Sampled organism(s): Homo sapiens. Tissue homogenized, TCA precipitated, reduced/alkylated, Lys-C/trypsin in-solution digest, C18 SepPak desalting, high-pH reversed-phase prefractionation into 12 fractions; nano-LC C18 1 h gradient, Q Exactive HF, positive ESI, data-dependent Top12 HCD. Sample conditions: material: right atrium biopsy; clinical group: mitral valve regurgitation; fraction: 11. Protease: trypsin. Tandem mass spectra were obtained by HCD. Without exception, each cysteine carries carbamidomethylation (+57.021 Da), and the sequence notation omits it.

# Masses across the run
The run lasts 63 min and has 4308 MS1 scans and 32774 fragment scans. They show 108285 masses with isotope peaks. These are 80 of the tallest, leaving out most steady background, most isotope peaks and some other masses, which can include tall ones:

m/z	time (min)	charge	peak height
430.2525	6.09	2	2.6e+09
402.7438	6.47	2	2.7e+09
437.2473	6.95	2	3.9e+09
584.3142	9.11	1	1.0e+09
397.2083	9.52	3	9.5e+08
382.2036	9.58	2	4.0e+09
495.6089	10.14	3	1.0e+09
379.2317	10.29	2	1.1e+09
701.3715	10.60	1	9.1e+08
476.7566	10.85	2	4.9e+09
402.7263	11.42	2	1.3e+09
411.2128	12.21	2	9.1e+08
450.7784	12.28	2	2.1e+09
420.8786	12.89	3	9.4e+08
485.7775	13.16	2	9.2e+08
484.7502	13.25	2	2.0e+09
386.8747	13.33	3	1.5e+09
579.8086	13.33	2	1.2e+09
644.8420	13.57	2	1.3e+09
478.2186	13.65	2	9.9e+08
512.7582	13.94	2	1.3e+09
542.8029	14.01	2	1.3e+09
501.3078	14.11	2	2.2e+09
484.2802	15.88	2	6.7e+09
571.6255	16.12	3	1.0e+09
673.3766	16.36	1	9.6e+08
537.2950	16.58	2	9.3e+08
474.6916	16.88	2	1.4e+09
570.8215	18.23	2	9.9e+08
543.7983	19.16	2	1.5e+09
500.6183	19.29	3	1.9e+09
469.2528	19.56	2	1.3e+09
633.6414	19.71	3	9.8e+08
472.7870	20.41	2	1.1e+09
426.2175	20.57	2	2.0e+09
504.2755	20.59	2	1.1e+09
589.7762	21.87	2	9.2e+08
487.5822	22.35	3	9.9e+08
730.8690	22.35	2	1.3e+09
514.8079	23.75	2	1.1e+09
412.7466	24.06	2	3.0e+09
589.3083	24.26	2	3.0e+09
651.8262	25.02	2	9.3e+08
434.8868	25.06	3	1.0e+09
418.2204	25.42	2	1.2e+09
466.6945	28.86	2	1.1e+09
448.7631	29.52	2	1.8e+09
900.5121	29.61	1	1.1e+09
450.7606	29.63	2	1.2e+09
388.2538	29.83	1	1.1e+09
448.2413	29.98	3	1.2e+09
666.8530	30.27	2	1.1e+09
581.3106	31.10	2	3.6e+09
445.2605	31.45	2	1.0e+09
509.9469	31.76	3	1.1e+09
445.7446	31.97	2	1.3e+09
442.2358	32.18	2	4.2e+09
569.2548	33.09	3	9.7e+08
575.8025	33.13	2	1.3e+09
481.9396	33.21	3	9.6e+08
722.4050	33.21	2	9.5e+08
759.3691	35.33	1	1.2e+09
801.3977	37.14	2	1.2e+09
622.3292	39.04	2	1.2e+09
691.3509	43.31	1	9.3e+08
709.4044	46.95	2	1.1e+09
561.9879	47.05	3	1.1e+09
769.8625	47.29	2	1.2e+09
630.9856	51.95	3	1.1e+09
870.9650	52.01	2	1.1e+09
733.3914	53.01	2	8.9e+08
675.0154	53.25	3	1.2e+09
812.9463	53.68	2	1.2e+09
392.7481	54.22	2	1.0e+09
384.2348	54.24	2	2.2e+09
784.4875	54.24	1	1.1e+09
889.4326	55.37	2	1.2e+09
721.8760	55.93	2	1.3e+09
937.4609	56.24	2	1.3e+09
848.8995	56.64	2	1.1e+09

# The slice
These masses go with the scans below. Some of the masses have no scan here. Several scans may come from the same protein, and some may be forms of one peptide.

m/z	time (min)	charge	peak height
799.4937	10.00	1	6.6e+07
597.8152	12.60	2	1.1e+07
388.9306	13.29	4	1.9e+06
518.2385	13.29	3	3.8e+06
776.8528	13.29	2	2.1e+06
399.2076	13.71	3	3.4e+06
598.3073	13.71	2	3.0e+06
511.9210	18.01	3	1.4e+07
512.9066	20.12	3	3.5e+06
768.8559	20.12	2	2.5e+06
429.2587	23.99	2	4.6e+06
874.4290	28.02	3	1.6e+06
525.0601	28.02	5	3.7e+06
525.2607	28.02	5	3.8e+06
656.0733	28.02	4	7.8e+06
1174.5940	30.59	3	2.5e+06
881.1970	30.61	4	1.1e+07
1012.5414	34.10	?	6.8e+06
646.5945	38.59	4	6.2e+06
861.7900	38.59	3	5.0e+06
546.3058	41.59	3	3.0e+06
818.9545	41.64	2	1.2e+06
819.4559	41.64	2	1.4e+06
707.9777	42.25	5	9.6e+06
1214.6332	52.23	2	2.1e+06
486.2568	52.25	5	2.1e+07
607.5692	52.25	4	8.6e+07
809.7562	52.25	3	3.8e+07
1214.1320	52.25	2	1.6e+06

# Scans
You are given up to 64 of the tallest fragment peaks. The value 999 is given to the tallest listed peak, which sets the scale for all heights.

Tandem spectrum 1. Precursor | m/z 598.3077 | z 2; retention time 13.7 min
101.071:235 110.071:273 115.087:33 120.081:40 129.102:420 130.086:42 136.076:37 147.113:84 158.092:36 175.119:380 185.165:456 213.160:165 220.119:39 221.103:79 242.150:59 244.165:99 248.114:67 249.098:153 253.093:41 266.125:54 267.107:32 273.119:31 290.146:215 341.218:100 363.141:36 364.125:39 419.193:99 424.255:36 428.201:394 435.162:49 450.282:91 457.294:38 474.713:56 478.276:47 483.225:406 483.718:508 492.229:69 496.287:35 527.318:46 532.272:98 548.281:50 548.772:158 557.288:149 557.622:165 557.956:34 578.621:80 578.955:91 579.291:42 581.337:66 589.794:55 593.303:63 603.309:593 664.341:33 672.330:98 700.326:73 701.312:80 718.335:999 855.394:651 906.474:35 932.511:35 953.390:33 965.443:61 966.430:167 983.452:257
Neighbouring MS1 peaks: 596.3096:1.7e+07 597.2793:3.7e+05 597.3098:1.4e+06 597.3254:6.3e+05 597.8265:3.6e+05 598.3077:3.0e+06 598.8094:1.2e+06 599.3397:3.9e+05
Putative peptide: VIQHN[Deamidated]ALEDR
Confidence: firm
Source protein: Dynamin-like GTPase OPA1, mitochondrial (OPA1, O60313)
Identified fragments: 718.335 [y6]; 855.394 [y7]; 603.309 [y5]; 483.718 [y8-NH3(2+)]; 185.165 [a2]; 483.225 [y8-H2O(2+)]; 428.201 [y7(2+)]; 175.119 [y1]; 110.071 [H immonium]; 983.452 [y8]; 101.071 [Q immonium]; 290.146 [y2]; 966.430 [y8-NH3]; 213.160 [b2]; 548.772 [y9(2+)]; 341.218 [b3]; 532.272 [y4]; 450.282 [a4]; 701.312 [y6-NH3]; 700.326 [y6-H2O]; 492.229 [y8(2+)]; 593.303 [b5]; 965.443 [y8-H2O]; 242.150 [internal IQ]; 589.794 [precursor-NH3(2+)]; 266.125 [internal QH]; 478.276 [b4]; 253.093 [internal HN[Deamidated]]; 158.092 [y1-NH3]; 906.474 [b8]; 664.341 [b6]; 273.119 [y2-NH3]

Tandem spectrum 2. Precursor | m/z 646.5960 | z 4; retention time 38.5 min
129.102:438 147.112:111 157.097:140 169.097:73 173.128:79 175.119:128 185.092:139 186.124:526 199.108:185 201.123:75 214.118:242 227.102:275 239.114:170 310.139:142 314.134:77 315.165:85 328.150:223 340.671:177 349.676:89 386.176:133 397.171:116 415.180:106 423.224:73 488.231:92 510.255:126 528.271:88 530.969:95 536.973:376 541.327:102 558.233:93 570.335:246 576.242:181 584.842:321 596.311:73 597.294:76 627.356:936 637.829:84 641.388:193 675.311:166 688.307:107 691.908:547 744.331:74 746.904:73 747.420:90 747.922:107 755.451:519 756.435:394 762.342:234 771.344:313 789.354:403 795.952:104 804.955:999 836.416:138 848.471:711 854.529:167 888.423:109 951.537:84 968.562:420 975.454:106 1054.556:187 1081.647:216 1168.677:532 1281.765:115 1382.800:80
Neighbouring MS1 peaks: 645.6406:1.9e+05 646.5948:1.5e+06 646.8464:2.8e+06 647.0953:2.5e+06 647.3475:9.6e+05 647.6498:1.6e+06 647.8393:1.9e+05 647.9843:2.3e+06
Putative peptide: NVKEGCTVSPETISLNVKGPGLQR
Confidence: firm
Source protein: Dynamin-like GTPase OPA1, mitochondrial (OPA1, O60313)
Identified fragments: 804.955 [y15(2+)]; 627.356 [y6]; 848.471 [y16(2+)]; 691.908 [y13(2+)]; 1168.677 [y11]; 186.124 [a2]; 755.451 [y7]; 968.562 [y9]; 789.354 [b7]; 756.435 [y14(2+)]; 536.973 [y15(3+)]; 584.842 [y11(2+)]; 771.344 [b7-H2O]; 227.102 [internal PE]; 570.335 [y5]; 214.118 [b2]; 328.150 [internal PET]; 1081.647 [y10]; 641.388 [y12(2+)]; 199.108 [internal PE-CO]; 310.139 [internal PET-H2O]; 157.097 [internal SP-CO]; 185.092 [internal SP]; 386.176 [b7-H2O(2+)]; 175.119 [y1]; 1281.765 [y12]; 888.423 [b8]; 747.922 [y14-NH3(2+)]; 688.307 [b6]; 415.180 [internal SPET]; 975.454 [b9]; 795.952 [y15-H2O(2+)]; 541.327 [y10(2+)]; 488.231 [b9(2+)]; 747.420 [y14-H2O(2+)]; 315.165 [internal KEG]; 951.537 [y9-NH3]; 1382.800 [y13]; 173.128 [internal TV-CO]; 314.134 [internal SPE]; 201.123 [internal TV]

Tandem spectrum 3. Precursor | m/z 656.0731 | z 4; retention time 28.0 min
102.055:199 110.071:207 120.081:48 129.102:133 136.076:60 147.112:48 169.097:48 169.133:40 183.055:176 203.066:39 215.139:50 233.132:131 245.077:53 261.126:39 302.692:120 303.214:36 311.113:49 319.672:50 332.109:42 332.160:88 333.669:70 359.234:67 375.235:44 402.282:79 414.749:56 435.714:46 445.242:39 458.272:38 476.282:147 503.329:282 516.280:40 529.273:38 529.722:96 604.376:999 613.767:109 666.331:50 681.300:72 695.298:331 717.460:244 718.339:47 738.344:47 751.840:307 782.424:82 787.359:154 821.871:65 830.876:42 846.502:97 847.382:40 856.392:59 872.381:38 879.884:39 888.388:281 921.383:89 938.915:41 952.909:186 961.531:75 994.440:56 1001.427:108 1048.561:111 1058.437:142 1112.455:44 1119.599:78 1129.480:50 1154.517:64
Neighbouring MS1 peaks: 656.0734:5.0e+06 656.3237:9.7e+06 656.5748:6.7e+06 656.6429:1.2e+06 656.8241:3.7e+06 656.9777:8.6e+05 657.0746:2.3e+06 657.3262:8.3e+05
Putative peptide: M[Oxidation]LKCNEEHPAYLASDEITTVRK
Confidence: firm
Source protein: Dynamin-like GTPase OPA1, mitochondrial (OPA1, O60313)
Identified fragments: 604.376 [y5]; 695.298 [b11(2+)]; 751.840 [b12(2+)]; 503.329 [y4]; 888.388 [b15(2+)]; 717.460 [y6]; 110.071 [H immonium]; 102.055 [E immonium]; 952.909 [b16(2+)]; 787.359 [b13(2+)]; 1058.437 [b8]; 129.102 [y1-H2O]; 233.132 [a2]; 302.692 [y5(2+)]; 1048.561 [y9]; 613.767 [b10(2+)]; 846.502 [y7]; 529.722 [b8(2+)]; 921.383 [b7]; 332.160 [internal PAY]; 782.424 [y14(2+)]; 402.282 [y3]; 1119.599 [y10]; 961.531 [y8]; 359.234 [y6(2+)]; 821.871 [b14-H2O(2+)]; 136.076 [Y immonium]; 414.749 [y7-H2O(2+)]; 994.440 [b8-CH4SO]; 245.077 [internal DE]; 215.139 [internal IT]; 147.112 [y1]; 169.097 [internal PA]; 332.109 [internal SDE]; 830.876 [b14(2+)]; 516.280 [internal PAYLA]; 203.066 [internal SD]; 445.242 [internal PAYL]; 261.126 [b2]; 458.272 [internal TTVR]; 303.214 [y2]

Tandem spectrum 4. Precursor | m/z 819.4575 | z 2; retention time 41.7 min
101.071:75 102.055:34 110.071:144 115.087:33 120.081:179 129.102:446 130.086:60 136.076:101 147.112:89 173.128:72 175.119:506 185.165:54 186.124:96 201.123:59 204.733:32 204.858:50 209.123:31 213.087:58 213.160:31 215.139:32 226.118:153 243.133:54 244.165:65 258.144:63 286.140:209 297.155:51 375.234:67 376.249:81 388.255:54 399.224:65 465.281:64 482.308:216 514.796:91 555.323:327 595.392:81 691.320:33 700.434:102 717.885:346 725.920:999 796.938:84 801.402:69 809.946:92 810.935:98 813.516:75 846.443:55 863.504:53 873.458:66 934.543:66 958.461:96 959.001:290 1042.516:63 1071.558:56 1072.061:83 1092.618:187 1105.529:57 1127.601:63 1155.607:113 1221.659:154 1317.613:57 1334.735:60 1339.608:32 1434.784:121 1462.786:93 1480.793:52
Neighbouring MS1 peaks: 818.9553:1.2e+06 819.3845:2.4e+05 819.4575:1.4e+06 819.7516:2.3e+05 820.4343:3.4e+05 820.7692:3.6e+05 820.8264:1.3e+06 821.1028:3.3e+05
Putative peptide: ADVLEGTAERLPPIR picked at isotope +1
Confidence: firm
Source protein: Myosin light chain kinase 3 (MYLK3, Q32MK0)
Identified fragments: 725.920 [y13(2+)]; 175.119 [y1]; 555.323 [y10(2+)]; 482.308 [y4]; 286.140 [b3]; 1092.618 [y10-NH3]; 1221.659 [y11-NH3]; 1155.607 [b11]; 1462.786 [b14]; 809.946 [precursor-H2O(2+)]; 595.392 [y5]; 934.543 [y8-NH3]; 399.224 [b4]; 465.281 [y4-NH3]; 1042.516 [b10]; 1127.601 [a11]; 258.144 [a3]; 1334.735 [y12-NH3]; 243.133 [internal LE]; 185.165 [internal VL-CO]; 863.504 [y7-NH3]; 102.055 [E immonium]; 215.139 [internal LE-CO]; 213.160 [internal VL]

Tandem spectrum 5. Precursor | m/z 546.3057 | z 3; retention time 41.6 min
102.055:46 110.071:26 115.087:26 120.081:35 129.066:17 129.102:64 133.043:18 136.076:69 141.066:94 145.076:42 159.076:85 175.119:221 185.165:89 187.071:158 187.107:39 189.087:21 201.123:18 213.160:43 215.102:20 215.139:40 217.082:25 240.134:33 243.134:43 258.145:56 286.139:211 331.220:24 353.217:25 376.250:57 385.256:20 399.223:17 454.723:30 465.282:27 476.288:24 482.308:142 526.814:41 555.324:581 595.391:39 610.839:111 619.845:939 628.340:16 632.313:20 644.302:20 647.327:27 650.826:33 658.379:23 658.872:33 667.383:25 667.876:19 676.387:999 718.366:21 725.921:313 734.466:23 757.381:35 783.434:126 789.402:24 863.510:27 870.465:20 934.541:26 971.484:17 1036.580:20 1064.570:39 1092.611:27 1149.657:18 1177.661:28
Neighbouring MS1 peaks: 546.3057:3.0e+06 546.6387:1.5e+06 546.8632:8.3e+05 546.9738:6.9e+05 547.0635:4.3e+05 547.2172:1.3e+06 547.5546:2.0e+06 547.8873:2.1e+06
Putative peptide: ADVLEGTAERLPPIR
Confidence: firm
Source protein: Myosin light chain kinase 3 (MYLK3, Q32MK0)
Identified fragments: 676.387 [y12(2+)]; 619.845 [y11(2+)]; 555.324 [y10(2+)]; 725.921 [y13(2+)]; 175.119 [y1]; 286.139 [b3]; 187.071 [b2]; 482.308 [y4]; 783.434 [y14(2+)]; 610.839 [y11-H2O(2+)]; 185.165 [internal VL-CO]; 159.076 [a2]; 376.250 [y6(2+)]; 258.145 [a3]; 102.055 [E immonium]; 243.134 [internal LE]; 213.160 [internal VL]; 526.814 [y9(2+)]; 215.139 [internal LE-CO]; 187.107 [internal DV-CO]; 595.391 [y5]; 863.510 [y7-NH3]; 465.282 [y4-NH3]; 1092.611 [y10-NH3]; 934.541 [y8-NH3]; 667.383 [y12-H2O(2+)]; 476.288 [y8(2+)]; 734.466 [y6-NH3]; 385.256 [y3]; 215.102 [internal DV]; 667.876 [y12-NH3(2+)]; 399.223 [b4]

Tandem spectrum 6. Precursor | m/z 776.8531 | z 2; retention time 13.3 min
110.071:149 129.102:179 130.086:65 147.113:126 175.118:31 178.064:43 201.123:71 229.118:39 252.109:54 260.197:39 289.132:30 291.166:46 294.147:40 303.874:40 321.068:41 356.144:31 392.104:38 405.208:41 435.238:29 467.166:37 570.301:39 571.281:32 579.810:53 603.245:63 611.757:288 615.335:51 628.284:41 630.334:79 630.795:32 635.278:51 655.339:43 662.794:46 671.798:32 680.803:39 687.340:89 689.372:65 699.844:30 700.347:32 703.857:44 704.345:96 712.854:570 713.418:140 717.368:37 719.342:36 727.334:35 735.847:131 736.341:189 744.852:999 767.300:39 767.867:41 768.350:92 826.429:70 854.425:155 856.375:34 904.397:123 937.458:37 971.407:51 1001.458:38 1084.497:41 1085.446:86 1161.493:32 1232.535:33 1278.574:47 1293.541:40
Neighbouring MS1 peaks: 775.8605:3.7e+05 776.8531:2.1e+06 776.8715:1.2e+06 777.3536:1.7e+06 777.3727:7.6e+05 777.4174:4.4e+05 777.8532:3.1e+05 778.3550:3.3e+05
Putative peptide: DIANRFHM[Oxidation]M[Oxidation]NGSK
Confidence: firm
Source protein: Isoleucine--tRNA ligase, mitochondrial (IARS2, Q9NSE4)
Identified fragments: 744.852 [precursor-CH4SO(2+)]; 129.102 [y1-H2O]; 854.425 [b7]; 110.071 [H immonium]; 147.113 [y1]; 687.340 [y12-CH4SO(2+)]; 201.123 [a2]; 826.429 [a7]; 689.372 [a6]; 130.086 [y1-NH3]; 635.278 [y6-CH4SO]; 662.794 [y11(2+)]; 291.166 [y3]; 1084.497 [b9-CH4SO]; 405.208 [y4]; 570.301 [b5]; 229.118 [b2]; 1001.458 [b8]; 717.368 [b6]; 937.458 [b8-CH4SO]; 719.342 [y12(2+)]; 630.795 [y11-CH4SO(2+)]; 700.347 [b6-NH3]

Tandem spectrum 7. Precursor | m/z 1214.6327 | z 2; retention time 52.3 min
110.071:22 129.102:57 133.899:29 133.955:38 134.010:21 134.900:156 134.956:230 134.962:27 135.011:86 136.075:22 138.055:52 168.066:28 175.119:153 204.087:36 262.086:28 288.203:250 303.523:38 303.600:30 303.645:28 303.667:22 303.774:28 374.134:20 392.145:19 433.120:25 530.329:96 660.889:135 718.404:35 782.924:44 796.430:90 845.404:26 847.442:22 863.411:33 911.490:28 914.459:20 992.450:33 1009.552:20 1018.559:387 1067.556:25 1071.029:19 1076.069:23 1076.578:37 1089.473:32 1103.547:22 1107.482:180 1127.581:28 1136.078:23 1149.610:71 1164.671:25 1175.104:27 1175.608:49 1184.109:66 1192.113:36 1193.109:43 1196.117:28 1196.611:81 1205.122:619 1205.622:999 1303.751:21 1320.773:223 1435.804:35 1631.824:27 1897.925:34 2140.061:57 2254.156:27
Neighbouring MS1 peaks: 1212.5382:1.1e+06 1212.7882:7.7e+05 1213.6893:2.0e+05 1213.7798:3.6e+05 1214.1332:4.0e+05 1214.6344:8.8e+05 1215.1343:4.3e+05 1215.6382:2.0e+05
Putative peptide: EFDLTKEEDLAALRHEIELR picked at isotope +1
Confidence: firm
Source protein: Dynamin-like GTPase OPA1, mitochondrial (OPA1, O60313)
Identified fragments: 1205.622 [precursor-NH3(2+)]; 1205.122 [precursor-H2O(2+)]; 1018.559 [y17(2+)]; 288.203 [y2]; 1320.773 [y11]; 1107.482 [b9]; 175.119 [y1]; 660.889 [y11(2+)]; 530.329 [y4]; 796.430 [y6]; 1149.610 [y19(2+)]; 2140.061 [b18]; 782.924 [y13(2+)]; 1076.578 [y18(2+) iso1]; 1435.804 [y12]; 718.404 [y12(2+)]; 1897.925 [b16]; 992.450 [b8]; 863.411 [b7]; 1089.473 [b9-H2O]; 911.490 [y15(2+)]; 1631.824 [b14]; 845.404 [b7-H2O]; 1067.556 [y18-NH3(2+)]; 1076.069 [y18(2+)]; 110.071 [H immonium]; 847.442 [y14(2+)]; 1303.751 [y11-NH3]; 1009.552 [y17-H2O(2+)]; 374.134 [b3-H2O]; 392.145 [b3]

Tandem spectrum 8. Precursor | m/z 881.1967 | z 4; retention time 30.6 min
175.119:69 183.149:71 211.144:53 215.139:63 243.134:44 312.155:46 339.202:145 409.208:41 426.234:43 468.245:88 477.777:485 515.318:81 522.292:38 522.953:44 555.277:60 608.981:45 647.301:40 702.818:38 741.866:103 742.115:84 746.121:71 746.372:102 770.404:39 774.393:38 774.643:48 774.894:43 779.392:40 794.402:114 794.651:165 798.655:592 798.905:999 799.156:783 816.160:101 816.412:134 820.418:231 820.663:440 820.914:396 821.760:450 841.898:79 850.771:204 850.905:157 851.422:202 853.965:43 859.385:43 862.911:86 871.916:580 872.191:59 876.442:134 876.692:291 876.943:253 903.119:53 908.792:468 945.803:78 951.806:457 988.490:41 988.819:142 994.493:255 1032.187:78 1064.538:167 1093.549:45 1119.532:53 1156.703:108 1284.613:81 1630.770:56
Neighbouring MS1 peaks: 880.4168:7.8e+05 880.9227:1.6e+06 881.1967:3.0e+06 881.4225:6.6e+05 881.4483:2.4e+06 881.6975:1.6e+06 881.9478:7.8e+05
Putative peptide: ELSPLQESSSPGGVKAEEEQRAGAEPGTRPSLAR picked at isotope +1
Confidence: good
Source protein: Myosin light chain kinase 3 (MYLK3, Q32MK0)
Identified fragments: 798.905 [y31(4+) iso1]; 799.156 [y31(4+) iso2]; 798.655 [y31(4+)]; 477.777 [y9(2+)]; 908.792 [y27(3+)]; 951.806 [y28(3+)]; 821.760 [y24(3+)]; 820.663 [y32(4+) iso1]; 820.914 [y32(4+) iso2]; 876.692 [precursor-NH3(4+)]; 994.493 [y29(3+)]; 876.943 [precursor-NH3(4+) iso1]; 820.418 [y32(4+)]; 850.771 [y25(3+)]; 1064.538 [y31(3+)]; 339.202 [internal PLQ]; 876.442 [precursor-H2O(4+)]; 468.245 [internal PLQE]; 1032.187 [y30(3+)]; 175.119 [y1]; 215.139 [a2]; 555.277 [internal PLQES]; 312.155 [b3-H2O]; 608.981 [y17(3+)]; 1093.549 [y32(3+)]; 522.953 [y15(3+)]; 243.134 [b2]; 426.234 [internal SPLQ]; 409.208 [b4-H2O]; 779.392 [b7-H2O]; 770.404 [y22(3+)]; 522.292 [b5-H2O]

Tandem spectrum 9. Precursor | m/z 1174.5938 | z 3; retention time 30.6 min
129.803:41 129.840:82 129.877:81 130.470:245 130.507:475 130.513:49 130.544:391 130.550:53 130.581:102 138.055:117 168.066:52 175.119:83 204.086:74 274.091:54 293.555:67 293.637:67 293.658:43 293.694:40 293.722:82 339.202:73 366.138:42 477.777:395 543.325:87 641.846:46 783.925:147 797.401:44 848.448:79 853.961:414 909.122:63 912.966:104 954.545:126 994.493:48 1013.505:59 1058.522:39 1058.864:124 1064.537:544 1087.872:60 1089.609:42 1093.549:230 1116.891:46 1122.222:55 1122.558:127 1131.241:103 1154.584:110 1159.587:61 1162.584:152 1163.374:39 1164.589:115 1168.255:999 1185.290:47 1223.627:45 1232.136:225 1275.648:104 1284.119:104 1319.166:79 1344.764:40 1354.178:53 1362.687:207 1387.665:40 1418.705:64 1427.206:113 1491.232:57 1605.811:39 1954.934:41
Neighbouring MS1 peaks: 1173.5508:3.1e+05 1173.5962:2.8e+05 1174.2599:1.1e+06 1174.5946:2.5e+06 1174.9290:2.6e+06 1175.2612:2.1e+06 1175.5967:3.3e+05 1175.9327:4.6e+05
Putative peptide: ELSPLQESSSPGGVKAEEEQRAGAEPGTRPSLAR picked at isotope +1
Confidence: good
Source protein: Myosin light chain kinase 3 (MYLK3, Q32MK0)
Identified fragments: 1168.255 [precursor-H2O(3+)]; 1064.537 [y31(3+)]; 477.777 [y9(2+)]; 1093.549 [y32(3+)]; 1232.136 [y24(2+)]; 1362.687 [y27(2+)]; 783.925 [y15(2+)]; 954.545 [y9]; 1427.206 [y28(2+)]; 1284.119 [b25(2+)]; 1275.648 [y25(2+)]; 912.966 [y17(2+)]; 1131.241 [y33(3+)]; 543.325 [y5]; 175.119 [y1]; 848.448 [y16(2+)]; 1319.166 [y26(2+)]; 339.202 [internal PLQ]; 1418.705 [y28-NH3(2+)]; 1491.232 [y29(2+)]; 1354.178 [y27-NH3(2+)]; 641.846 [y13(2+)]; 1223.627 [y24-NH3(2+)]; 797.401 [b7]; 1954.934 [b19]

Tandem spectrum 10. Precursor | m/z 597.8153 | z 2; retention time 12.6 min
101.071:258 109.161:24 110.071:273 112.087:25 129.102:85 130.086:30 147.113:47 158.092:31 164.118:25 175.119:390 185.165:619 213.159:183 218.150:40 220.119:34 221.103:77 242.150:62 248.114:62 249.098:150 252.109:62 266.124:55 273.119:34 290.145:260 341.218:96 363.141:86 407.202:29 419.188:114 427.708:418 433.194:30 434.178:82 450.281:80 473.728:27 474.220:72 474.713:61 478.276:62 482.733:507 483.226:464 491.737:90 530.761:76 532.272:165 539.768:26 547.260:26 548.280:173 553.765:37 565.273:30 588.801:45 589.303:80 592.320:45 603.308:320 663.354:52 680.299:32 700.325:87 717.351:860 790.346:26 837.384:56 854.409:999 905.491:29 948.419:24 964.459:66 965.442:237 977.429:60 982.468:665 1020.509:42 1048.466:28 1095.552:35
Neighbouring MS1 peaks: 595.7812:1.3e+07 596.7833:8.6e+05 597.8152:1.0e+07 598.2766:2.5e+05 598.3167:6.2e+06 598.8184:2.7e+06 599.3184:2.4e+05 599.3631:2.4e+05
Compared with scan 1, this peptide measures about 0.98 Da lighter. Shared peaks include that scan's b2, b3, b4, y1, y2, y4 and y5. Moved by the same mass, divided by the ion's charge: that scan's b5 to 592.320, b6 to 663.354, y6 to 717.351, y7 to 854.409, y7(2+) to 427.708.
Putative peptide: VIQHNALEDR
Confidence: firm
Source protein: Dynamin-like GTPase OPA1, mitochondrial (OPA1, O60313)
Identified fragments: 854.409 [y7]; 717.351 [y6]; 982.468 [y8]; 185.165 [a2]; 482.733 [y8-H2O(2+)]; 483.226 [y8-NH3(2+)]; 427.708 [y7(2+)]; 175.119 [y1]; 603.308 [y5]; 110.071 [H immonium]; 290.145 [y2]; 101.071 [Q immonium]; 965.442 [y8-NH3]; 213.159 [b2]; 548.280 [y9(2+)]; 532.272 [y4]; 419.188 [y3]; 341.218 [b3]; 491.737 [y8(2+)]; 700.325 [y6-NH3]; 589.303 [precursor-NH3(2+)]; 450.281 [a4]; 964.459 [y8-H2O]; 252.109 [internal HN]; 242.150 [internal IQ]; 478.276 [b4]; 837.384 [y7-NH3]; 266.124 [internal QH]; 663.354 [b6]; 592.320 [b5]; 1020.509 [b9]; 1095.552 [y9]; 273.119 [y2-NH3]; 158.092 [y1-NH3]; 539.768 [y9-NH3(2+)]; 112.087 [R-NH3 immonium]

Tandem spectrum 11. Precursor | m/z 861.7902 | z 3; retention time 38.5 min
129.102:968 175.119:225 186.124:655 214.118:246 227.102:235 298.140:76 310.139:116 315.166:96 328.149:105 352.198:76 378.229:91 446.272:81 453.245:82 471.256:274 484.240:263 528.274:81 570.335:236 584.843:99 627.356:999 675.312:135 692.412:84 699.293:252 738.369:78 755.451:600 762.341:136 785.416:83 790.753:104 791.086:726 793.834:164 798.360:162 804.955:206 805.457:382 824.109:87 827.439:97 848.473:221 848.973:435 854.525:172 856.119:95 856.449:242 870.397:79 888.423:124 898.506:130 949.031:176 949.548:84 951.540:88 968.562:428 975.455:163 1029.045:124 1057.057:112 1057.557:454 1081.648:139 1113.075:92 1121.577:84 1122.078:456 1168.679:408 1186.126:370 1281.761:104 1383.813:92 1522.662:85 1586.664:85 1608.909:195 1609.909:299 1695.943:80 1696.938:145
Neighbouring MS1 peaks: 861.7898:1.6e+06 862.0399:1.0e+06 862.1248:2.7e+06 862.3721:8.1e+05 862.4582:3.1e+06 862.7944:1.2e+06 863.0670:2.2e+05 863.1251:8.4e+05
Same neutral mass as scan 2, at another charge and at about the same time. The peaks in common include scan 2's y7, y9, y10, y11, y11(2+), y12, y15(2+) and y16(2+).
Putative peptide: NVKEGCTVSPETISLNVKGPGLQR
Confidence: firm
Source protein: Dynamin-like GTPase OPA1, mitochondrial (OPA1, O60313)
Identified fragments: 627.356 [y6]; 186.124 [a2]; 755.451 [y7]; 848.973 [y16(2+) iso1]; 968.562 [y9]; 1168.679 [y11]; 805.457 [y15(2+) iso1]; 1609.909 [y15 iso1]; 471.256 [b4]; 214.118 [b2]; 856.449 [precursor-NH3(3+) iso1]; 570.335 [y5]; 227.102 [internal PE]; 175.119 [y1]; 848.473 [y16(2+)]; 804.955 [y15(2+)]; 1608.909 [y15]; 854.525 [y8]; 975.455 [b9]; 1696.938 [y16 iso1]; 1081.648 [y10]; 888.423 [b8]; 310.139 [internal PET-H2O]; 1057.057 [y20(2+)]; 328.149 [internal PET]; 1281.761 [y12]; 790.753 [y22(3+)]; 584.843 [y11(2+)]; 315.166 [internal KEG]; 856.119 [precursor-NH3(3+)]; 378.229 [y7(2+)]; 951.540 [y9-NH3]; 1121.577 [y21(2+)]; 453.245 [b4-H2O]; 528.274 [b5]; 1695.943 [y16]

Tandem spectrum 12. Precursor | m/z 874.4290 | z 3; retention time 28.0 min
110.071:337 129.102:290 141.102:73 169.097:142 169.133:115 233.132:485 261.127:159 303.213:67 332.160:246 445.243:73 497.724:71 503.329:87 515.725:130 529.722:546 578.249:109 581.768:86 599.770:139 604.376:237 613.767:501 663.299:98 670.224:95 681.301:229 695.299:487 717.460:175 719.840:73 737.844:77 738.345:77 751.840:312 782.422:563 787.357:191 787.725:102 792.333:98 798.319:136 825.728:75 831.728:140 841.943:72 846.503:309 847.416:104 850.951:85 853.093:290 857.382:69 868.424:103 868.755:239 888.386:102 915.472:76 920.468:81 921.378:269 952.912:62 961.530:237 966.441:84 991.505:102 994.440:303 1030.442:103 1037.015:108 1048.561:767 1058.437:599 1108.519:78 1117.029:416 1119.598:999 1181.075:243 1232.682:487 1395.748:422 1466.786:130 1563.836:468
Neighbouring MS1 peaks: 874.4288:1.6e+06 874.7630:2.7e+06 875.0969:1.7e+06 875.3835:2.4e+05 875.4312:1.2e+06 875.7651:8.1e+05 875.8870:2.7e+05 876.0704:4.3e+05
The same neutral mass as scan 3, at another charge and at about the same time. Recurring here: scan 3's y4, y5, y6, y7, y8, y9, y10 and y14(2+).
Putative peptide: M[Oxidation]LKCNEEHPAYLASDEITTVRK
Confidence: firm
Source protein: Dynamin-like GTPase OPA1, mitochondrial (OPA1, O60313)
Identified fragments: 1119.598 [y10]; 1048.561 [y9]; 1058.437 [b8]; 782.422 [y14(2+)]; 529.722 [b8(2+)]; 613.767 [b10(2+)]; 1232.682 [y11]; 695.299 [b11(2+)]; 233.132 [a2]; 1563.836 [y14]; 1395.748 [y12]; 1117.029 [y19(2+)]; 110.071 [H immonium]; 751.840 [b12(2+)]; 846.503 [y7]; 994.440 [b8-CH4SO]; 129.102 [y1-H2O]; 853.093 [precursor-CH4SO(3+)]; 921.378 [b7]; 332.160 [internal PAY]; 1181.075 [y20(2+)]; 868.755 [precursor-NH3(3+)]; 604.376 [y5]; 961.530 [y8]; 787.357 [b13(2+)]; 717.460 [y6]; 261.127 [b2]; 169.097 [internal PA]; 1466.786 [y13]; 578.249 [b9(2+)]; 1037.015 [y18(2+)]; 868.424 [precursor-H2O(3+)]; 1030.442 [a8]; 787.725 [y20(3+)]; 888.386 [b15(2+)]; 663.299 [b5]; 792.333 [b6]; 503.329 [y4]; 850.951 [y15(2+)]; 1108.519 [y19-NH3(2+)]; 915.472 [y16(2+)]; 141.102 [internal PA-CO]; 445.243 [internal PAYL]; 841.943 [y15-H2O(2+)]; 857.382 [b7-CH4SO]; 303.213 [y2]; 952.912 [b16(2+)]

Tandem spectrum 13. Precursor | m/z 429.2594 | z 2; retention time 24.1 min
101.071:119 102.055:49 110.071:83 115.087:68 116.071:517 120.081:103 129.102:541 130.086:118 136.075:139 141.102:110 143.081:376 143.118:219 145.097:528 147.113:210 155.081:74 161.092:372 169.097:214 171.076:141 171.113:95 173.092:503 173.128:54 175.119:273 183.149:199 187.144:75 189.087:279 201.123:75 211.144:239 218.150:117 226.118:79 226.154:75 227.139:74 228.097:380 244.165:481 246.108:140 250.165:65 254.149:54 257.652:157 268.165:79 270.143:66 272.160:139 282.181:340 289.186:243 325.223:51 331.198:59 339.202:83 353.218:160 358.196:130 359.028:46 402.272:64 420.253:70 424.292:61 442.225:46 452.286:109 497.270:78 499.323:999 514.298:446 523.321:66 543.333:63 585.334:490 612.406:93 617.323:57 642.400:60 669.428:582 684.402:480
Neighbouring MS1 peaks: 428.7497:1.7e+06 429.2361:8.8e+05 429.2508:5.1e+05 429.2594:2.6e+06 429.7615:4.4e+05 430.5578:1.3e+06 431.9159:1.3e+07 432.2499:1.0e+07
Putative peptide: STGLPLAAK
Confidence: firm
Source protein: Myosin light chain kinase 3 (MYLK3, Q32MK0)
Identified fragments: 499.323 [y5]; 669.428 [y7]; 129.102 [y1-H2O]; 228.097 [b3-H2O]; 161.092 [a2]; 282.181 [internal PLA]; 189.087 [b2]; 289.186 [y3]; 147.113 [y1]; 353.218 [internal PLAA]; 171.076 [b2-H2O]; 246.108 [b3]; 272.160 [y3-NH3]; 130.086 [y1-NH3]; 218.150 [y2]; 612.406 [y6]; 268.165 [internal GLP]; 201.123 [y2-NH3]; 420.253 [precursor-H2O(2+)]; 250.165 [y5(2+)]; 402.272 [y4]

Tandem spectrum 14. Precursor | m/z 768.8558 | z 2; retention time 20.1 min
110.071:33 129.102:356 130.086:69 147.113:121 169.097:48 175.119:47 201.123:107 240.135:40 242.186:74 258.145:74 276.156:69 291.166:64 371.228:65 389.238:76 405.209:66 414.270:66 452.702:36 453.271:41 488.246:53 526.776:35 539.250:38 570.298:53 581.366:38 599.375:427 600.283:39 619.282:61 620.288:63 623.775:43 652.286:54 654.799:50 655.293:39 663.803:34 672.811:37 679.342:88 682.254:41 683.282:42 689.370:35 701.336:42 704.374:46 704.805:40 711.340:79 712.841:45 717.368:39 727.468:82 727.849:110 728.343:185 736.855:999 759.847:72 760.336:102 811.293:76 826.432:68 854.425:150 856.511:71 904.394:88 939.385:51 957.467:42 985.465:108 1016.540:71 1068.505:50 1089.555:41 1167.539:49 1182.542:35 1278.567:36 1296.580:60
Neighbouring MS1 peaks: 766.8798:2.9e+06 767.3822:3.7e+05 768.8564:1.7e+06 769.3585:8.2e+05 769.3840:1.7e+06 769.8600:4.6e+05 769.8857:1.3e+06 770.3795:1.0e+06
Compared with scan 6, this peptide measures about 15.99 Da lighter. The peaks in common include that scan's b5, b6, b7, y1, y3 and y4. Shifted by that mass, divided by the ion's charge: that scan's b8 to 985.465, y11(2+) to 654.799, y12(2+) to 711.340.
Putative peptide: DIANRFHMM[Oxidation]NGSK
Confidence: good
Next best: DIANRFHM[Oxidation]MNGSK [speculative]
Source protein: Isoleucine--tRNA ligase, mitochondrial (IARS2, Q9NSE4)
Identified fragments (best match): 736.855 [precursor-CH4SO(2+)]; 129.102 [y1-H2O]; 854.425 [b7]; 147.113 [y1]; 985.465 [b8]; 201.123 [a2]; 760.336 [precursor-NH3(2+)]; 679.342 [y12-CH4SO(2+)]; 711.340 [y12(2+)]; 759.847 [precursor-H2O(2+)]; 130.086 [y1-NH3]; 826.432 [a7]; 405.209 [y4]; 291.166 [y3]; 619.282 [y10(2+)]; 652.286 [b11(2+)]; 570.298 [b5]; 488.246 [y5-CH4SO]; 654.799 [y11(2+)]; 1068.505 [b9-CH4SO]; 623.775 [b10(2+)]; 683.282 [y6]; 957.467 [a8]; 717.368 [b6]; 1182.542 [b10-CH4SO]; 689.370 [a6]; 110.071 [H immonium]

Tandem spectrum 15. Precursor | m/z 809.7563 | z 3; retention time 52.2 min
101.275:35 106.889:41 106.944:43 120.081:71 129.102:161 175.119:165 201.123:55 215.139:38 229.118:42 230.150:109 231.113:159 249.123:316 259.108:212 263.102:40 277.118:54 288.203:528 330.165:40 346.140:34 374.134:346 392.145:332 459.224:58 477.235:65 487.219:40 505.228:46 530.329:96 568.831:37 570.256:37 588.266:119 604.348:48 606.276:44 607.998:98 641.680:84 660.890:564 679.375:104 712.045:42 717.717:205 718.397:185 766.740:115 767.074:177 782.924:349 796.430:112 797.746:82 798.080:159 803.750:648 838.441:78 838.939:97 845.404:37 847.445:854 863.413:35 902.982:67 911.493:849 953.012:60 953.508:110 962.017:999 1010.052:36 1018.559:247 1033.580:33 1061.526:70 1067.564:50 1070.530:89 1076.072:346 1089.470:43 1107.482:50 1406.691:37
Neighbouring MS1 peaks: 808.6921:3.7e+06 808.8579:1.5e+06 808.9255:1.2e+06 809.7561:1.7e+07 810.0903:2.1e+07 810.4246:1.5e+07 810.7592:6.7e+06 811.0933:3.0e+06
Putative peptide: EFDLTKEEDLAALRHEIELR
Confidence: firm
Source protein: Dynamin-like GTPase OPA1, mitochondrial (OPA1, O60313)
Identified fragments: 962.017 [y16(2+)]; 847.445 [y14(2+)]; 911.493 [y15(2+)]; 803.750 [precursor-H2O(3+)]; 660.890 [y11(2+)]; 288.203 [y2]; 782.924 [y13(2+)]; 374.134 [b3-H2O]; 1076.072 [y18(2+)]; 392.145 [b3]; 249.123 [a2]; 1018.559 [y17(2+)]; 259.108 [b2-H2O]; 717.717 [y18(3+)]; 718.397 [y12(2+)]; 767.074 [y19(3+) iso1]; 175.119 [y1]; 588.266 [b5-H2O]; 766.740 [y19(3+)]; 796.430 [y6]; 953.508 [y16-NH3(2+)]; 230.150 [internal TK]; 679.375 [y17(3+)]; 838.939 [y14-NH3(2+)]; 530.329 [y4]; 1070.530 [b18(2+)]; 838.441 [y14-H2O(2+)]; 120.081 [F immonium]; 1061.526 [b18-H2O(2+)]; 902.982 [y15-NH3(2+)]; 477.235 [a4]; 953.012 [y16-H2O(2+)]; 201.123 [internal DL-CO]; 277.118 [b2]; 1107.482 [b9]; 1067.564 [y18-NH3(2+)]; 604.348 [y10(2+)]; 505.228 [b4]; 606.276 [b5]; 1089.470 [b9-H2O]; 229.118 [internal DL]; 330.165 [internal DLT]; 263.102 [internal FD]; 487.219 [b4-H2O]; 215.139 [internal LT]; 845.404 [b7-H2O]; 568.831 [y9(2+)]; 1010.052 [y17-NH3(2+)]; 863.413 [b7]

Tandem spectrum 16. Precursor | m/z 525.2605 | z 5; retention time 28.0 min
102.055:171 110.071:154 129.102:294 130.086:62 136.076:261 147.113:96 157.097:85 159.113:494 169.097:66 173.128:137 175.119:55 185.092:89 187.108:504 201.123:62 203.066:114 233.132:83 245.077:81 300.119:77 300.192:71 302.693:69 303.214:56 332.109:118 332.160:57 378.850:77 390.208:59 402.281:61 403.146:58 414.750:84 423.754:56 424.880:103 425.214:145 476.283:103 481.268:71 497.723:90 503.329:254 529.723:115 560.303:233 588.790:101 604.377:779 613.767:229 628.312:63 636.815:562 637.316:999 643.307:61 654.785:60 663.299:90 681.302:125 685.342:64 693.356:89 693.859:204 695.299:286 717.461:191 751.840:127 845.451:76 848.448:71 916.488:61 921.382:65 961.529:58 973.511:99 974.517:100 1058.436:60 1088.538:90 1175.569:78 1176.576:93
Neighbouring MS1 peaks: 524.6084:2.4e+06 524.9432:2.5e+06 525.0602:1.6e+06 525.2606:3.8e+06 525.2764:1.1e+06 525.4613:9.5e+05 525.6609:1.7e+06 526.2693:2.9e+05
Putative peptide: M[Oxidation]LKCNEEHPAYLASDEITTVRK picked at isotope +1
Confidence: firm
Source protein: Dynamin-like GTPase OPA1, mitochondrial (OPA1, O60313)
Identified fragments: 604.377 [y5]; 129.102 [y1-H2O]; 695.299 [b11(2+)]; 136.076 [Y immonium]; 503.329 [y4]; 560.303 [y10(2+)]; 613.767 [b10(2+)]; 717.461 [y6]; 102.055 [E immonium]; 110.071 [H immonium]; 751.840 [b12(2+)]; 332.109 [internal SDE]; 529.723 [b8(2+)]; 147.113 [y1]; 663.299 [b5]; 414.750 [y7-H2O(2+)]; 233.132 [a2]; 481.268 [y8(2+)]; 302.693 [y5(2+)]; 921.382 [b7]; 130.086 [y1-NH3]; 402.281 [y3]; 1058.436 [b8]; 961.529 [y8]; 403.146 [internal ASDE]; 332.160 [internal PAY]; 423.754 [y7(2+)]; 303.214 [y2]

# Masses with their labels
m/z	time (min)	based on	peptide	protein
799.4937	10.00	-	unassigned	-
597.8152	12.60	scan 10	VIQHNALEDR	OPA1
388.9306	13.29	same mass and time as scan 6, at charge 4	DIANRFHM[Oxidation]M[Oxidation]NGSK	IARS2
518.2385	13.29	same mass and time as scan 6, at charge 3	DIANRFHM[Oxidation]M[Oxidation]NGSK	IARS2
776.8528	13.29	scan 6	DIANRFHM[Oxidation]M[Oxidation]NGSK	IARS2
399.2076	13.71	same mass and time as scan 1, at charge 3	VIQHN[Deamidated]ALEDR	OPA1
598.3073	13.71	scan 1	VIQHN[Deamidated]ALEDR	OPA1
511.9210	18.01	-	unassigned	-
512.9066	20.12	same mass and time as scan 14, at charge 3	DIANRFHMM[Oxidation]NGSK (site uncertain)	IARS2
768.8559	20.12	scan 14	DIANRFHMM[Oxidation]NGSK (site uncertain)	IARS2
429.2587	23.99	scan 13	STGLPLAAK	MYLK3
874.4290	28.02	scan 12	M[Oxidation]LKCNEEHPAYLASDEITTVRK	OPA1
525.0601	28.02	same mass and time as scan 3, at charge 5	M[Oxidation]LKCNEEHPAYLASDEITTVRK	OPA1
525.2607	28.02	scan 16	M[Oxidation]LKCNEEHPAYLASDEITTVRK picked at isotope +1	OPA1
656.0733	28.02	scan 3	M[Oxidation]LKCNEEHPAYLASDEITTVRK	OPA1
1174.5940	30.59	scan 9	ELSPLQESSSPGGVKAEEEQRAGAEPGTRPSLAR picked at isotope +1	MYLK3
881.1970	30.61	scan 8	ELSPLQESSSPGGVKAEEEQRAGAEPGTRPSLAR picked at isotope +1	MYLK3
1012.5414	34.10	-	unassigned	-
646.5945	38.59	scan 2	NVKEGCTVSPETISLNVKGPGLQR	OPA1
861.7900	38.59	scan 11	NVKEGCTVSPETISLNVKGPGLQR	OPA1
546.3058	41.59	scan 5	ADVLEGTAERLPPIR	MYLK3
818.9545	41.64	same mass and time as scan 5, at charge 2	ADVLEGTAERLPPIR	MYLK3
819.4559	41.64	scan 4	ADVLEGTAERLPPIR picked at isotope +1	MYLK3
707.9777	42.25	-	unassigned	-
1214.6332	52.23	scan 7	EFDLTKEEDLAALRHEIELR picked at isotope +1	OPA1
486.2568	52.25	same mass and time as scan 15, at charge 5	EFDLTKEEDLAALRHEIELR	OPA1
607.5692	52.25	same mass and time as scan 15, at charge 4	EFDLTKEEDLAALRHEIELR	OPA1
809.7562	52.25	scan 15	EFDLTKEEDLAALRHEIELR	OPA1
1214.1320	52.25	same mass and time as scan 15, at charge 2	EFDLTKEEDLAALRHEIELR	OPA1

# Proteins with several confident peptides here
- Scans 1, 2, 3, 7, 10, 11, 12, 15 and 16: 4 peptides of Dynamin-like GTPase OPA1, mitochondrial (OPA1, O60313). These scans cover residues 347-366, 370-393, 724-733 and 798-819 of its 960 residues.
- Scans 4, 5, 8, 9 and 13: 3 peptides of Myosin light chain kinase 3 (MYLK3, Q32MK0). These scans cover residues 194-208, 399-432 and 536-544 of its 819 residues.